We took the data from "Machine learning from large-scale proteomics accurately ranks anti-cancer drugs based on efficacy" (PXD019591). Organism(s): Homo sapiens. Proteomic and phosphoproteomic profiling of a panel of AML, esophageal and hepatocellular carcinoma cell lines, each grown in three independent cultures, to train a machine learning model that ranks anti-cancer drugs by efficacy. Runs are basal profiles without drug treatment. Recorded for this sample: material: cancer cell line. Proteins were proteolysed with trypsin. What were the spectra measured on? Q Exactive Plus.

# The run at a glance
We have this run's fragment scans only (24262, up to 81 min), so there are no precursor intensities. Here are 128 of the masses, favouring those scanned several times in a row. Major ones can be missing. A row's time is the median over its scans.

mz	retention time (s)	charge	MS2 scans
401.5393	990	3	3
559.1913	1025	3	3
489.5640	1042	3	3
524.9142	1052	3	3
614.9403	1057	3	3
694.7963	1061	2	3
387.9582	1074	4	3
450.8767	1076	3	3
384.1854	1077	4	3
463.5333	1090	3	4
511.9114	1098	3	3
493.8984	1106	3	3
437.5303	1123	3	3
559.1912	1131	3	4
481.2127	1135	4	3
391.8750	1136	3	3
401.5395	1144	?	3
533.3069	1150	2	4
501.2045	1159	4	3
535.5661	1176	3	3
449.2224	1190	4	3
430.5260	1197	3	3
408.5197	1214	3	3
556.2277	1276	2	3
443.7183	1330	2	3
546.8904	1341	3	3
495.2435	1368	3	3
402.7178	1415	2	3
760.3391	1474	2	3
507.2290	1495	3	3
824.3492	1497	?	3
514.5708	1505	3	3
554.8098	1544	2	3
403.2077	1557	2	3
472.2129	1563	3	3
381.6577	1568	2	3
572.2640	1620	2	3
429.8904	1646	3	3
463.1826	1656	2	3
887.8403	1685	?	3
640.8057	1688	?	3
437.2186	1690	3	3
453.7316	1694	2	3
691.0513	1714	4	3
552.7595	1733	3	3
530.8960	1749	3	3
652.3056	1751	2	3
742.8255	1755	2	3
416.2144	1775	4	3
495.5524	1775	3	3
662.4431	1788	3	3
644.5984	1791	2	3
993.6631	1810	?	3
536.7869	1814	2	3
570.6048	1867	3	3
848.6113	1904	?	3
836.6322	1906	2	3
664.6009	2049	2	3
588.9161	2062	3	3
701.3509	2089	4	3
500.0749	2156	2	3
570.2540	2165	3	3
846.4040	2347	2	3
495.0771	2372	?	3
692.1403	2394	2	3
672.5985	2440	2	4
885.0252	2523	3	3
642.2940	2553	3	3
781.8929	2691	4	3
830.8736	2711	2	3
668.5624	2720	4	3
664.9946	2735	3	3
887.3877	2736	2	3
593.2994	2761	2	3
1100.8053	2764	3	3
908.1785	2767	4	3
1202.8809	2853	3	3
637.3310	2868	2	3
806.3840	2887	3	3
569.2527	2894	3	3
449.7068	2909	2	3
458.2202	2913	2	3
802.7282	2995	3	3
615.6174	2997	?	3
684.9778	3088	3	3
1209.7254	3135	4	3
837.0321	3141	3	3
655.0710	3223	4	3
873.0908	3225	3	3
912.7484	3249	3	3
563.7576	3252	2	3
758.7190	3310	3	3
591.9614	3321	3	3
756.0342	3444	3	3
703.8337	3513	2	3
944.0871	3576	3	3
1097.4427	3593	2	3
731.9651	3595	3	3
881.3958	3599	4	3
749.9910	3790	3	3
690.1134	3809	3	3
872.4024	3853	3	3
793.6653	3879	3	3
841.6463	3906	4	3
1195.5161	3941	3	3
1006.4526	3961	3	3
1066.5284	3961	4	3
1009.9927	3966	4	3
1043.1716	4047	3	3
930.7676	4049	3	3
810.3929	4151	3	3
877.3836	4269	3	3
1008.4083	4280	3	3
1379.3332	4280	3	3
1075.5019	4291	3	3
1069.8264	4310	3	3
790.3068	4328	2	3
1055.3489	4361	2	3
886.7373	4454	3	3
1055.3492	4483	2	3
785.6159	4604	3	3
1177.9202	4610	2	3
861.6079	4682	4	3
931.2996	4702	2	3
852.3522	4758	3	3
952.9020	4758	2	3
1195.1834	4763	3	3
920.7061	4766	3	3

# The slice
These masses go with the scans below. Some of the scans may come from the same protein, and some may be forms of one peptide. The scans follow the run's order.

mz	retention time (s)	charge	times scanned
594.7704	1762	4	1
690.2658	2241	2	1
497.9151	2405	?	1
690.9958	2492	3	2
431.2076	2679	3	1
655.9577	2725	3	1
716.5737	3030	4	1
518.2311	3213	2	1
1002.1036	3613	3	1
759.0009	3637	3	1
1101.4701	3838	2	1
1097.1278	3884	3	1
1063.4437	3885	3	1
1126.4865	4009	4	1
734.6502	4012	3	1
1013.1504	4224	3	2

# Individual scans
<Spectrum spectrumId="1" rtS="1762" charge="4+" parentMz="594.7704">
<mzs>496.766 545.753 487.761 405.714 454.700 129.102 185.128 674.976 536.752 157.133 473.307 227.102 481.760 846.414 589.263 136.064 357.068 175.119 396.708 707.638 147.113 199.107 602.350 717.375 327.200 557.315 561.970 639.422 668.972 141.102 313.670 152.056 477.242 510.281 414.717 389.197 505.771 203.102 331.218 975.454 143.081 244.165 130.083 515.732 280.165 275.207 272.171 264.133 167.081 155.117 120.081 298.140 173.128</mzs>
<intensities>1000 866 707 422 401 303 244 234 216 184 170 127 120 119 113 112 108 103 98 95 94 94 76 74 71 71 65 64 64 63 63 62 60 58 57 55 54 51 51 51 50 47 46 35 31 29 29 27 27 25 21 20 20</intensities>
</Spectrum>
Fragment annotation:
129.102: y1-H2O
185.128: b2
157.133: a2
473.307: y4
846.414: y7
589.263: y10++
707.638: y18+++
147.113: y1
602.350: y5
717.375: y6
975.454: y8
275.207: y2
Peptide: IAAPELHKGDS[Phospho]DSEEDEPTKK (85%); alternatively IAAPELHKGDSDS[Phospho]EEDEPTKK (15%)
Same sequence; the site is what is uncertain.
Source protein: Proline-rich protein PRCC (PRCC, Q92733)

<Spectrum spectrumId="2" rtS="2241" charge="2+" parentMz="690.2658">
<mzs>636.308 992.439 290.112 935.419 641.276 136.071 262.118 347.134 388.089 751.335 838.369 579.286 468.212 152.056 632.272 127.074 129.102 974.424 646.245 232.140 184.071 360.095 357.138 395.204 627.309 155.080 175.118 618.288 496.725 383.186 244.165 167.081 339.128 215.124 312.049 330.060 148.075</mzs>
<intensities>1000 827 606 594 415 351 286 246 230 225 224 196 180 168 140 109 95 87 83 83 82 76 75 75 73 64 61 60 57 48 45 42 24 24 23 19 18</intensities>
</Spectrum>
Fragment annotation:
636.308: y6
992.439: y10
290.112: b3-H3PO4
935.419: y9
641.276: parent-H3PO4++
347.134: b4-H3PO4
388.089: b3
751.335: y7
838.369: y8
579.286: y5
468.212: y9++
974.424: y10-H2O
646.245: b7-H3PO4
232.140: y2
360.095: a3
357.138: internal-GPSD
395.204: y3
155.080: internal-GP
175.118: y1
496.725: y10++
Peptide: S[Phospho]GYGPSDGPSYGR (99%)
Source protein: BAG family molecular chaperone regulator 4 (BAG4, O95429)

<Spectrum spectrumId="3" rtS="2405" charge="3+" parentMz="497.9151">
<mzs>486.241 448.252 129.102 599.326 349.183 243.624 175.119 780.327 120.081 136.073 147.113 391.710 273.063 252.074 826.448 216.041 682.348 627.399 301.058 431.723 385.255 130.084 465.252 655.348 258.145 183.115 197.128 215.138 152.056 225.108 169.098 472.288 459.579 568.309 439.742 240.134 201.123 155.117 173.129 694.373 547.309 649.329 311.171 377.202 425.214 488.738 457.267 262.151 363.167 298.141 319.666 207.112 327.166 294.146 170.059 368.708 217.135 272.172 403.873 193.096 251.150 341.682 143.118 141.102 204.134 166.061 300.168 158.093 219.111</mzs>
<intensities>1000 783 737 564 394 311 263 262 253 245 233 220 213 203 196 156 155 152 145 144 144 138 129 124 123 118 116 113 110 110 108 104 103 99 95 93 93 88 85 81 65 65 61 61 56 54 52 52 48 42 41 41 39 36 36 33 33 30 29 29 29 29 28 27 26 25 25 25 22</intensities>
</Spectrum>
Fragment annotation:
486.241: y4
599.326: y5
349.183: y3
243.624: y4++
175.119: y1
780.327: b6
826.448: y7
682.348: b6-H3PO4
465.252: parent-H3PO4+++
258.145: b2
568.309: b5-H3PO4
240.134: b2-H2O
425.214: internal-LHSS
262.151: y2
327.166: b3-H3PO4
341.682: b6-H3PO4++
300.168: y5++
158.093: y1-NH3
Peptide: KES[Phospho]LQNLLHSSR (99%)
Source protein: Protein FAM91A1 (FAM91A1, Q658Y4)

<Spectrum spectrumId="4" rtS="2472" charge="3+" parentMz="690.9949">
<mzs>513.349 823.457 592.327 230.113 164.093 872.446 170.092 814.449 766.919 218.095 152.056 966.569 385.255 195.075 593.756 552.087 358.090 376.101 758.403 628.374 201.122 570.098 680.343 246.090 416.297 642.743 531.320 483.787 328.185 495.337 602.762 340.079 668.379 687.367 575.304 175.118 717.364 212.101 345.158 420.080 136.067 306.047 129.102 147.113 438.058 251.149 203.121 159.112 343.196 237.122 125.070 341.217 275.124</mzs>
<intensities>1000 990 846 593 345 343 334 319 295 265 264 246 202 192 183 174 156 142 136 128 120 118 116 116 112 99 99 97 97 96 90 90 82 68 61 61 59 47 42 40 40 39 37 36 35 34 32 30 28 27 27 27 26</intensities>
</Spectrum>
Fragment annotation:
513.349: y4
230.113: b2
872.446: y15-H3PO4++
966.569: y8
628.374: y5
680.343: y11-NH3++
416.297: y3
483.787: y8++
495.337: y4-H2O
668.379: y12-H3PO4++
717.364: y12++
212.101: b2-H2O
129.102: y1-H2O
147.113: y1
343.196: b3
Peptide: TQLS[Phospho]QGRSS[Phospho]PQLDPLRK (80%); alternatively TQLS[Phospho]QGRS[Phospho]SPQLDPLRK (15%)
Same sequence; the site is what is uncertain.
Source protein: Protein LSM14 homolog A (LSM14A, Q8ND56)

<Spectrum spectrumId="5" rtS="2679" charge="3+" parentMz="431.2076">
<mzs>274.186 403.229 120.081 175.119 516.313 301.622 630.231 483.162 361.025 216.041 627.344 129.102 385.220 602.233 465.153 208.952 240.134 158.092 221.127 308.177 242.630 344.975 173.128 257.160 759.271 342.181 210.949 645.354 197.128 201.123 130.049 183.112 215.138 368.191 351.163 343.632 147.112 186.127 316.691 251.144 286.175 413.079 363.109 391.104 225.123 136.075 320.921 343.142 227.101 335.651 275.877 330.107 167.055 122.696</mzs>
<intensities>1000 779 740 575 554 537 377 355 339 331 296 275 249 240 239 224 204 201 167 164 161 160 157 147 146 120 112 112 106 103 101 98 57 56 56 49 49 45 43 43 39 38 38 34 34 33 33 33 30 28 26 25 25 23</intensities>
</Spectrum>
Fragment annotation:
274.186: y2
403.229: y3
120.081: b2-H2O++
175.119: y1
516.313: y4
630.231: b4-NH3
483.162: b3-NH3
216.041: immonium Y(ph)
627.344: y5-H2O
385.220: y3-H2O
240.134: b2-NH3
158.092: y1-NH3
257.160: b2
759.271: b5-NH3
645.354: y5
363.109: internal-Y[Phospho]F-CO
391.104: internal-Y[Phospho]F
136.075: immonium Y
Peptide: QKY[Phospho]FELEVR (99%)
Source protein: Protein scribble homolog (SCRIB, Q14160)

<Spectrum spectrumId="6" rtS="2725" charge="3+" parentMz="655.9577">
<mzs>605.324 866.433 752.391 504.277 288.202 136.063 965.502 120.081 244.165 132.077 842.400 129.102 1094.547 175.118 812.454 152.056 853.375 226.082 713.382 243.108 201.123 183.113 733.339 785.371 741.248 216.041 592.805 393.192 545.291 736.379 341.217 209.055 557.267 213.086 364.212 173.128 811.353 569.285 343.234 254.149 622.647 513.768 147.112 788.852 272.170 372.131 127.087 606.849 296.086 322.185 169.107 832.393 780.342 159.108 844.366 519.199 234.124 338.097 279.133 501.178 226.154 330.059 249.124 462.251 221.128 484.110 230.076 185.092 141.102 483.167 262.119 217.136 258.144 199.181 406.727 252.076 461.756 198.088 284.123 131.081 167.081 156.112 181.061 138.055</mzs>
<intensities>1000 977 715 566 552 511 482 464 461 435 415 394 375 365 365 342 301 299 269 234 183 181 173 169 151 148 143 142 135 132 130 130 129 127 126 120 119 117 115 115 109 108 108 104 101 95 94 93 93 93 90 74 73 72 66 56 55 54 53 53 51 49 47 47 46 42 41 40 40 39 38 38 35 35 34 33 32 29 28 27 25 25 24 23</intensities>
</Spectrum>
Fragment annotation:
605.324: y5
866.433: y7
752.391: y6
504.277: y4
288.202: y2
965.502: y8
120.081: immonium F
1094.547: y9
175.118: y1
853.375: y13-H2O++
226.082: b2-NH3
243.108: b2
733.339: y11++
216.041: immonium Y(ph)
788.852: y12-H2O++
372.131: internal-Y[Phospho]K
234.124: internal-NF-CO
501.178: b7++
249.124: internal-FT
221.128: internal-FT-CO
262.119: internal-NF
258.144: internal-KE
Peptide: NQEEY[Phospho]KEVNFTSELR (99%)
Source protein: Targeting protein for Xklp2 (TPX2, Q9ULW0)

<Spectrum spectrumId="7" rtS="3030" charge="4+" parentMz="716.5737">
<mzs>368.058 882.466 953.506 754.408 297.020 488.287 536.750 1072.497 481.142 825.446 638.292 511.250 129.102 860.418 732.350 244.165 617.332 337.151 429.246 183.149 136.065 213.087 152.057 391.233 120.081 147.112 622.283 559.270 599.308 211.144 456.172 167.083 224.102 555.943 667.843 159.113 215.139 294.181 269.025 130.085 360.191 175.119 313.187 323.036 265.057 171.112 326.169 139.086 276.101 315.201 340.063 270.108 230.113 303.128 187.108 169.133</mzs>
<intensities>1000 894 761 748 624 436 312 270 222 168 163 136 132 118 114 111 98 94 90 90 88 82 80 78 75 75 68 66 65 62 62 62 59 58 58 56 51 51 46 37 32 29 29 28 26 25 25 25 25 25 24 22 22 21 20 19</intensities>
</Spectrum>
Fragment annotation:
488.287: y4
536.750: y9++
1072.497: y9
129.102: y1-H2O
860.418: y7
732.350: y6
617.332: y5
391.233: y3
120.081: immonium F
147.112: y1
599.308: y5-H2O
456.172: internal-PDQD
167.083: b2-H3PO4
294.181: y2
130.085: y1-NH3
265.057: b2
Peptide: S[Phospho]PTSPSHLTHFKPLT[Phospho]PDQDEPPFK (40%); alternatively S[Phospho]PTS[Phospho]PSHLTHFKPLTPDQDEPPFK (30%); alternatively S[Phospho]PTSPS[Phospho]HLTHFKPLTPDQDEPPFK (5%)
Same sequence; the site is what is uncertain.
Source protein: 1-phosphatidylinositol 3-phosphate 5-kinase (PIKFYVE, Q9Y2I7), if the peptide is right

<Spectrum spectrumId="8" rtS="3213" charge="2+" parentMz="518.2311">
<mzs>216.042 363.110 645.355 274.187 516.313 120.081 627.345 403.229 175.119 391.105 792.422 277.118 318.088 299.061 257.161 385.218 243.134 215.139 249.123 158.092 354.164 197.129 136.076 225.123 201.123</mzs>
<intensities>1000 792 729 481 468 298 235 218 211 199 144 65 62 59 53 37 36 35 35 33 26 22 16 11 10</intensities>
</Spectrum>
Relative to scan 5, this peptide measures about 256.15 Da lighter. Recurring here: scan 5's y1, y2, y3, y4 and y5.
Fragment annotation:
216.042: a1
363.110: a2
645.355: y5
274.187: y2
516.313: y4
120.081: immonium F
627.345: y5-H2O
403.229: y3
175.119: y1
391.105: b2
792.422: y6
277.118: internal-FE
257.161: y2-NH3
385.218: y3-H2O
243.134: internal-EL
215.139: internal-EL-CO
249.123: internal-FE-CO
158.092: y1-NH3
136.076: immonium Y
225.123: internal-EL-H2O
Peptide: Y[Phospho]FELEVR (99%)
Source protein: Protein scribble homolog (SCRIB, Q14160)

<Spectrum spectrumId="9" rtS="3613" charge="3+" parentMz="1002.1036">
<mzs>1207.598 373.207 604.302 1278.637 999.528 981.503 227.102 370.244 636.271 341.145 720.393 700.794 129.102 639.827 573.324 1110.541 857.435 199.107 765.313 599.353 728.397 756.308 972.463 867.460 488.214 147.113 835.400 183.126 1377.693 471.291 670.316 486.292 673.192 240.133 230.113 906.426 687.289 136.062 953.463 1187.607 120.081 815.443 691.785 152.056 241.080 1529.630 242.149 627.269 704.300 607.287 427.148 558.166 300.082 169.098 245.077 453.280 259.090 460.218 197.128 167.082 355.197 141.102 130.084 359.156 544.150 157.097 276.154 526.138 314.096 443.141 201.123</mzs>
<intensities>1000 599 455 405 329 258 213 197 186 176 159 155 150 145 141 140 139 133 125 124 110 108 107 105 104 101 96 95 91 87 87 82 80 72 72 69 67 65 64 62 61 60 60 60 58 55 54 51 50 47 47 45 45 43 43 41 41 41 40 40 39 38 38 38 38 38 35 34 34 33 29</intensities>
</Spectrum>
Fragment annotation:
1207.598: y10
373.207: y3
604.302: y10++
1278.637: y11
981.503: y8
227.102: internal-PE
370.244: b3
636.271: b11-H3PO4++
341.145: internal-PEN
720.393: y6
700.794: b12-H3PO4++
129.102: y1-H2O
639.827: y11++
573.324: y5
1110.541: y9
857.435: b7
199.107: internal-PE-CO
765.313: b13-H3PO4++
599.353: b5
728.397: b6
972.463: b8
867.460: y7
488.214: internal-PENF
147.113: y1
1377.693: y12
471.291: b4
486.292: y4
240.133: b2-NH3
230.113: internal-TQ
120.081: b2-H2O++
241.080: internal-EE-H2O
1529.630: b13-H3PO4
242.149: internal-QI
169.098: internal-AP
245.077: internal-ED
453.280: b4-H2O
259.090: internal-EE
355.197: y3-H2O
141.102: internal-AP-CO
130.084: y1-NH3
359.156: internal-TQE
276.154: y2
201.123: internal-SL
Peptide: KQITQEEDDS[Phospho]DEEVAPENFFSLPEK (99%)
Source protein: Proline-rich protein PRCC (PRCC, Q92733)

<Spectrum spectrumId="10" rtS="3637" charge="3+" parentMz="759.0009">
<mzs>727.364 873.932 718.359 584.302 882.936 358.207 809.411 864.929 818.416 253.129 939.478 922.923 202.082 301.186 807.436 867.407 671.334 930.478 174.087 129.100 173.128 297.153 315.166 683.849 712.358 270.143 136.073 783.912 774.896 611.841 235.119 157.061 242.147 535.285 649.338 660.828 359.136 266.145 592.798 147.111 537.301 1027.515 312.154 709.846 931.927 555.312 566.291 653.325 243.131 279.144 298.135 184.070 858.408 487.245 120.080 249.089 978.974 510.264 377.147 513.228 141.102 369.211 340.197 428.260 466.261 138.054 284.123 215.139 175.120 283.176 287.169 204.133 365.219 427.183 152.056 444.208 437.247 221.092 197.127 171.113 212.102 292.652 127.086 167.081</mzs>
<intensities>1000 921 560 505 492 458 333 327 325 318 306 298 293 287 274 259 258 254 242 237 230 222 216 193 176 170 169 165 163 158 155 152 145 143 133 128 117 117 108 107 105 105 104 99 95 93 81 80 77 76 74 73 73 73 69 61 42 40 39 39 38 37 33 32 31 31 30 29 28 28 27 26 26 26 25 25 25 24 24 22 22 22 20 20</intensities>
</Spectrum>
Fragment annotation:
727.364: y14-H3PO4++
584.302: y6
358.207: y4
202.082: b2
301.186: y3
867.407: y16-H3PO4++
671.334: y7
174.087: a2
129.100: y1-H2O
297.153: b3-H2O
315.166: b3
683.849: y13-H3PO4++
783.912: y15-H3PO4++
535.285: y10++
649.338: y12++
592.798: y11++
147.111: y1
931.927: y17-H3PO4++
566.291: y6-H2O
653.325: y7-H2O
298.135: b3-NH3
184.070: b2-H2O
487.245: y5
513.228: b5-H3PO4
340.197: y4-H2O
284.123: internal-PEG
283.176: y3-H2O
287.169: a3
204.133: y2
427.183: b4-NH3
444.208: b4
212.102: internal-GPG
292.652: y6++
Peptide: NSLES[Phospho]ISS[Phospho]IDRELSPEGPGK (90%); alternatively NSLES[Phospho]IS[Phospho]SIDRELSPEGPGK (10%)
Same sequence; the site is what is uncertain.
Source protein: Protein scribble homolog (SCRIB, Q14160)

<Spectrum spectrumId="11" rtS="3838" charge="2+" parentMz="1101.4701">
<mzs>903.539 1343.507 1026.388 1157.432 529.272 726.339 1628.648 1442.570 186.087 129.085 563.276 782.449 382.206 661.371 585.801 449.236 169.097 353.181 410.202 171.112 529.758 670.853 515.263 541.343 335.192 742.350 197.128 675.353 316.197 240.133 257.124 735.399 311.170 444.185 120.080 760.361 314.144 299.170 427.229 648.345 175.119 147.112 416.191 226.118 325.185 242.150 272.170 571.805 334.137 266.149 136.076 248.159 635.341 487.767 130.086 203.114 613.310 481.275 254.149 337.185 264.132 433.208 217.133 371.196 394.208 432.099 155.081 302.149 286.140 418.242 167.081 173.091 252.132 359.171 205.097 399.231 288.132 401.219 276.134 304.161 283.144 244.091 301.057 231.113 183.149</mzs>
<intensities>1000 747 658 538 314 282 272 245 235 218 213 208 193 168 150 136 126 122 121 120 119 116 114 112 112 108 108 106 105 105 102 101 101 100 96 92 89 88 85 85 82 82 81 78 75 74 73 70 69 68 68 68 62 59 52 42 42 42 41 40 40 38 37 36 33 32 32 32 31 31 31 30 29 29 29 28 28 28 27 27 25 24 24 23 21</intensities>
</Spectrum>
Fragment annotation:
1343.507: y10
1026.388: y8
1157.432: y9
726.339: y6
1628.648: y13
1442.570: y11
186.087: internal-GQ
563.276: y5
449.236: y4
410.202: b5-NH3
171.112: b2
335.192: y3
742.350: b8-H2O
257.124: internal-AGQ
120.080: immonium F
760.361: b8
314.144: internal-GAGQ
299.170: b4
427.229: b5
147.112: y1
242.150: b3
334.137: internal-FGE
136.076: immonium Y
248.159: y2
130.086: y1-NH3
613.310: b7-H2O
433.208: internal-FGEV
432.099: internal-MGY[Phospho]
286.140: internal-GEV
205.097: internal-FG
399.231: a5
276.134: internal-QF
301.057: internal-GY[Phospho]
Peptide: LGAGQFGEVWMGY[Phospho]YNNSTK (98%)
Source protein: Tyrosine-protein kinase Lyn (LYN, P07948)

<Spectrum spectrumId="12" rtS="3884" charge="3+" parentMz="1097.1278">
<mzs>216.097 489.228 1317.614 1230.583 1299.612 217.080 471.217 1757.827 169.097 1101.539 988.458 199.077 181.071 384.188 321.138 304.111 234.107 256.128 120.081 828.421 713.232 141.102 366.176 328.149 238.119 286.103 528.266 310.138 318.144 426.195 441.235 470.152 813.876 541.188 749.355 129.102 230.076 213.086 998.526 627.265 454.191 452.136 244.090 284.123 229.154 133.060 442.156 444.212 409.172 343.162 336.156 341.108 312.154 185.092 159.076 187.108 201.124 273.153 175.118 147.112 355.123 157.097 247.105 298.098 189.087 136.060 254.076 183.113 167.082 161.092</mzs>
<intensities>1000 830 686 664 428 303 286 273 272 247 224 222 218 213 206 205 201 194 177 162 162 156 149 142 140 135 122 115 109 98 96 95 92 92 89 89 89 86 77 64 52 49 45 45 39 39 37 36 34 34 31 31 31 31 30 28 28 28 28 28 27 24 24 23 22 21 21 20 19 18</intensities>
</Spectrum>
Fragment annotation:
216.097: y2-H2O
489.228: y5
1317.614: b11
1230.583: b10
1299.612: b11-H2O
217.080: y2-NH3
471.217: y5-H2O
169.097: internal-PA
1101.539: b9
988.458: b8
384.188: internal-PASQ
321.138: y3
304.111: y3-NH3
234.107: y2
256.128: internal-PAS
120.081: immonium F
828.421: b7
141.102: internal-PA-CO
238.119: internal-PAS-H2O
318.144: b3-H2O
813.876: b14-H3PO4++
749.355: b13-H3PO4++
213.086: internal-DP
244.090: internal-AGD
284.123: internal-DPA
336.156: b3
185.092: internal-SP
159.076: internal-AS
201.124: internal-LS
157.097: internal-SP-CO
298.098: internal-HC[Carbamidomethyl]
189.087: b2
183.113: internal-LS-H2O
167.082: internal-SP-H2O
161.092: a2
Peptide: TSFLELHC[Carbamidomethyl]LESPT[Phospho]ELSQSSDSEAGDPASQS (40%); alternatively TSFLELHC[Carbamidomethyl]LESPTELSQSSDS[Phospho]EAGDPASQS (15%); alternatively TSFLELHC[Carbamidomethyl]LESPTELSQSS[Phospho]DSEAGDPASQS (10%); alternatively TSFLELHC[Carbamidomethyl]LESPTELSQS[Phospho]SDSEAGDPASQS (10%)
Same sequence; the site is what is uncertain.
Source protein: Cytochrome b-245 chaperone 1 (CYBC1, Q9BQA9), if the peptide is right

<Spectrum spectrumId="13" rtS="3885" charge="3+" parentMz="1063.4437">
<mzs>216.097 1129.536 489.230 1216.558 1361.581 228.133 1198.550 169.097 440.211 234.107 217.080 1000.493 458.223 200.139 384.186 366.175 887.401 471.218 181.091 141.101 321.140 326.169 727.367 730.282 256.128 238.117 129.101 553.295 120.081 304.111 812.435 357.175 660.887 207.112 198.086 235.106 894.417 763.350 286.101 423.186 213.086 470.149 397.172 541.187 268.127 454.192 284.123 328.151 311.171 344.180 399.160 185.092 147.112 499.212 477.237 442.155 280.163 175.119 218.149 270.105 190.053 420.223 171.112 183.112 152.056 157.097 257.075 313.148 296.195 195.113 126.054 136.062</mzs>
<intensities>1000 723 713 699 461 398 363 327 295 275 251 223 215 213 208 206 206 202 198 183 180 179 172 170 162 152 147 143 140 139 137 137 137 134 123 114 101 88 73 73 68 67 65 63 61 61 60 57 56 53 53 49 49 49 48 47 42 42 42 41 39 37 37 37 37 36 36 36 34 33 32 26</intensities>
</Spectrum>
Fragment annotation:
216.097: y2-H2O
1129.536: b9
489.230: y5
1216.558: b10
1198.550: b10-H2O
169.097: internal-PA
234.107: y2
217.080: y2-NH3
1000.493: b8
458.223: internal-ELSQ
384.186: internal-PASQ
887.401: b7
471.218: y5-H2O
141.101: internal-PA-CO
321.140: y3
727.367: b6
256.128: internal-PAS
238.117: internal-PAS-H2O
120.081: immonium F
304.111: y3-NH3
207.112: a2
235.106: b2
763.350: b13-H3PO4++
213.086: internal-DP
284.123: internal-DPA
185.092: internal-SP
477.237: b4
270.105: internal-GDP
157.097: internal-SP-CO
Peptide: SFLELHC[Carbamidomethyl]LESPT[Phospho]ELSQSSDSEAGDPASQS (25%); alternatively SFLELHC[Carbamidomethyl]LESPTELSQSSDS[Phospho]EAGDPASQS (15%); alternatively SFLELHC[Carbamidomethyl]LESPTELS[Phospho]QSSDSEAGDPASQS (15%); alternatively SFLELHC[Carbamidomethyl]LESPTELSQSS[Phospho]DSEAGDPASQS (15%)
Same sequence; the site is what is uncertain.
Source protein: Cytochrome b-245 chaperone 1 (CYBC1, Q9BQA9), if the peptide is right

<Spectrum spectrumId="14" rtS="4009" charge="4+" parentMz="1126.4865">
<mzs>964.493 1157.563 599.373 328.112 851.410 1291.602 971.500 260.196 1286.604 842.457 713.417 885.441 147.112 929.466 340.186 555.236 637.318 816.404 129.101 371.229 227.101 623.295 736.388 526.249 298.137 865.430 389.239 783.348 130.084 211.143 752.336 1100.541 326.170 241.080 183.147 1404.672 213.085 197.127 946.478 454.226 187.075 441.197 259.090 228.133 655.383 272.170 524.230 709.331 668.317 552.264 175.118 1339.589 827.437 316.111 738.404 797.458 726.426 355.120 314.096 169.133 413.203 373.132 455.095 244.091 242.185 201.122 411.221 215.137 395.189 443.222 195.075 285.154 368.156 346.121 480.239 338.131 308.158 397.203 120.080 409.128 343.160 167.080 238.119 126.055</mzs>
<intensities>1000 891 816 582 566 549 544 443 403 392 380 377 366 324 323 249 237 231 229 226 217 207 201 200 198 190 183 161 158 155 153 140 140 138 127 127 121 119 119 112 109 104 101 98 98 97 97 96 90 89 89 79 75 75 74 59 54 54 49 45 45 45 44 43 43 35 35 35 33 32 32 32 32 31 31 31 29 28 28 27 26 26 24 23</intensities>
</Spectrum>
Fragment annotation:
964.493: b9
1157.563: y10
599.373: y5
328.112: internal-PDD
851.410: b8
1291.602: b12
971.500: y8
260.196: y2
1286.604: y11
842.457: y7
713.417: y6
147.112: y1
340.186: internal-PLE
555.236: internal-PDDLN
637.318: internal-PEPEAL
129.101: y1-H2O
371.229: y3-H2O
227.101: internal-PE
623.295: b6
736.388: b7
526.249: internal-PEALD
298.137: internal-PEA
389.239: y3
130.084: y1-NH3
211.143: internal-LP
1100.541: y9
326.170: b3
241.080: internal-EE-H2O
183.147: internal-LP-CO
1404.672: b13
213.085: internal-PD
197.127: b2
946.478: b9-H2O
454.226: internal-ENPL
441.197: internal-DLPD
259.090: internal-EE
228.133: internal-LN
524.230: internal-PEPEA
668.317: internal-PDDLNL
552.264: b5
316.111: internal-EEG
355.120: internal-NEE-H2O
169.133: a2
373.132: internal-NEE
244.091: internal-NE
242.185: y2-H2O
411.221: internal-PEAL
346.121: internal-EDT
308.158: b3-H2O
343.160: internal-DLN
Peptide: VPEPEALDLPDDLNLDS[Phospho]EDKNGGEDTDNEEGEEENPLEIK (60%); alternatively VPEPEALDLPDDLNLDSEDKNGGEDT[Phospho]DNEEGEEENPLEIK (30%)
Same sequence; the site is what is uncertain.
Source protein: Midasin (MDN1, Q9NU22)

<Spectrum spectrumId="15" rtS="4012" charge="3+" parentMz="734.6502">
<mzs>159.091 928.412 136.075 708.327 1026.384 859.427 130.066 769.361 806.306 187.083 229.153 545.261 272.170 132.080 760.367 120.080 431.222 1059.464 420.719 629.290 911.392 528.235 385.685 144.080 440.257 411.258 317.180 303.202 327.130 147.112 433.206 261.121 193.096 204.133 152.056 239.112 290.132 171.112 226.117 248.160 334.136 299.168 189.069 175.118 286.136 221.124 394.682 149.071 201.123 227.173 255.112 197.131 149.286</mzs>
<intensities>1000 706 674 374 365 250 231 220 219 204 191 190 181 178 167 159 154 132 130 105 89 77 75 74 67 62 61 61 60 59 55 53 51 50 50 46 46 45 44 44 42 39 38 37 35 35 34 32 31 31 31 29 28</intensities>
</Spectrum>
The same neutral mass as scan 11, at another charge, but 3 min later. A modification may sit on another residue here, which would move the fragments between the two sites. Recurring here: that scan's b2, b4, b8, y1, y2 and y8.
Fragment annotation:
159.091: immonium W
928.412: y8-H3PO4
136.075: immonium Y
708.327: y6-H3PO4
1026.384: y8
859.427: b9
806.306: y6
545.261: y5-H3PO4
760.367: b8
120.080: immonium F
431.222: y4-H3PO4
1059.464: y9-H3PO4
317.180: y3-H3PO4
327.130: internal-YY
147.112: y1
433.206: internal-FGEV
171.112: b2
248.160: y2
334.136: internal-FGE
299.168: b4
189.069: internal-MG
286.136: internal-GEV
Peptide: LGAGQFGEVWMGYYNNS[Phospho]TK (95%)
Source protein: Tyrosine-protein kinase Lyn (LYN, P07948)

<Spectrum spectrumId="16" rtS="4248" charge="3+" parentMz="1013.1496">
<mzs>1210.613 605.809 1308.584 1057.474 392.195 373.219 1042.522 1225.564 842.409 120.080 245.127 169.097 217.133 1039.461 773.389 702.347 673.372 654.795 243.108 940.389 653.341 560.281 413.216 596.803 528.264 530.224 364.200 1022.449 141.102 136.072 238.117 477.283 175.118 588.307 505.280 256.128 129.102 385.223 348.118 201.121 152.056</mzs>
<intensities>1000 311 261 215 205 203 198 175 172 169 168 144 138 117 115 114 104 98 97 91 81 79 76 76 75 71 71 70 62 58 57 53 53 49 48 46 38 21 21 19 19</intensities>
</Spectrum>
Fragment annotation:
1210.613: y12-H3PO4
605.809: y12-H3PO4++
1308.584: y12
1057.474: b10
392.195: internal-PFF
373.219: y3
1042.522: y10-H3PO4
1225.564: b12
842.409: y8-H3PO4
120.080: immonium F
245.127: internal-PF
169.097: internal-PA
217.133: internal-PF-CO
1039.461: b10-H2O
773.389: y7
702.347: y6
673.372: internal-PAPFFL
654.795: y12++
243.108: b2
940.389: y8
560.281: internal-PAPFF
413.216: internal-PAPF
528.264: internal-PTTEV
530.224: b5
141.102: internal-PA-CO
238.117: internal-PAS-H2O
175.118: y1
588.307: y5
505.280: internal-PFFL
256.128: internal-PAS
201.121: internal-SL
Peptide: NQGETPTTEVPAPFFLPASLS[Phospho]ANNTPTR (85%)
Source protein: Cell division cycle protein 23 homolog (CDC23, Q9UJX2)

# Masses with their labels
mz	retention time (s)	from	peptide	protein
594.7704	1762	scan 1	IAAPELHKGDS[Phospho]DSEEDEPTKK (site uncertain)	PRCC
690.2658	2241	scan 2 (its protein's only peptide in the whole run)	S[Phospho]GYGPSDGPSYGR	BAG4 (rests on one peptide)
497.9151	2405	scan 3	KES[Phospho]LQNLLHSSR	FAM91A1
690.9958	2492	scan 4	TQLS[Phospho]QGRSS[Phospho]PQLDPLRK (site uncertain)	LSM14A
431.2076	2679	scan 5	QKY[Phospho]FELEVR	SCRIB
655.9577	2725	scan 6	NQEEY[Phospho]KEVNFTSELR	TPX2
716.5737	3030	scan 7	S[Phospho]PTSPSHLTHFKPLT[Phospho]PDQDEPPFK (only a guess)	PIKFYVE, if the peptide is right
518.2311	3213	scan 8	Y[Phospho]FELEVR	SCRIB
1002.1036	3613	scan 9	KQITQEEDDS[Phospho]DEEVAPENFFSLPEK	PRCC
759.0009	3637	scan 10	NSLES[Phospho]ISS[Phospho]IDRELSPEGPGK (site uncertain)	SCRIB
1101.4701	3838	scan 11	LGAGQFGEVWMGY[Phospho]YNNSTK	LYN
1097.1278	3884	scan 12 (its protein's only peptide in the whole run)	TSFLELHC[Carbamidomethyl]LESPT[Phospho]ELSQSSDSEAGDPASQS (only a guess)	CYBC1, if the peptide is right (rests on one peptide)
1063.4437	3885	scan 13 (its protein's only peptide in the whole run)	SFLELHC[Carbamidomethyl]LESPT[Phospho]ELSQSSDSEAGDPASQS (only a guess)	CYBC1, if the peptide is right (rests on one peptide)
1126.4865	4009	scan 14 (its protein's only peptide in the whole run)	VPEPEALDLPDDLNLDS[Phospho]EDKNGGEDTDNEEGEEENPLEIK (site uncertain)	MDN1 (rests on one peptide)
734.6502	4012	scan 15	LGAGQFGEVWMGYYNNS[Phospho]TK	LYN
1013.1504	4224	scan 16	NQGETPTTEVPAPFFLPASLS[Phospho]ANNTPTR	CDC23

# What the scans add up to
- Scans 1 and 9: 2 peptides of Proline-rich protein PRCC (PRCC, Q92733). These scans cover residues 147-167 and 258-282 of its 491 residues.
- Scans 5, 8 and 10: 3 peptides of Protein scribble homolog (SCRIB, Q14160). These scans cover residues 1219-1238 and 1358-1366 of its 1655 residues.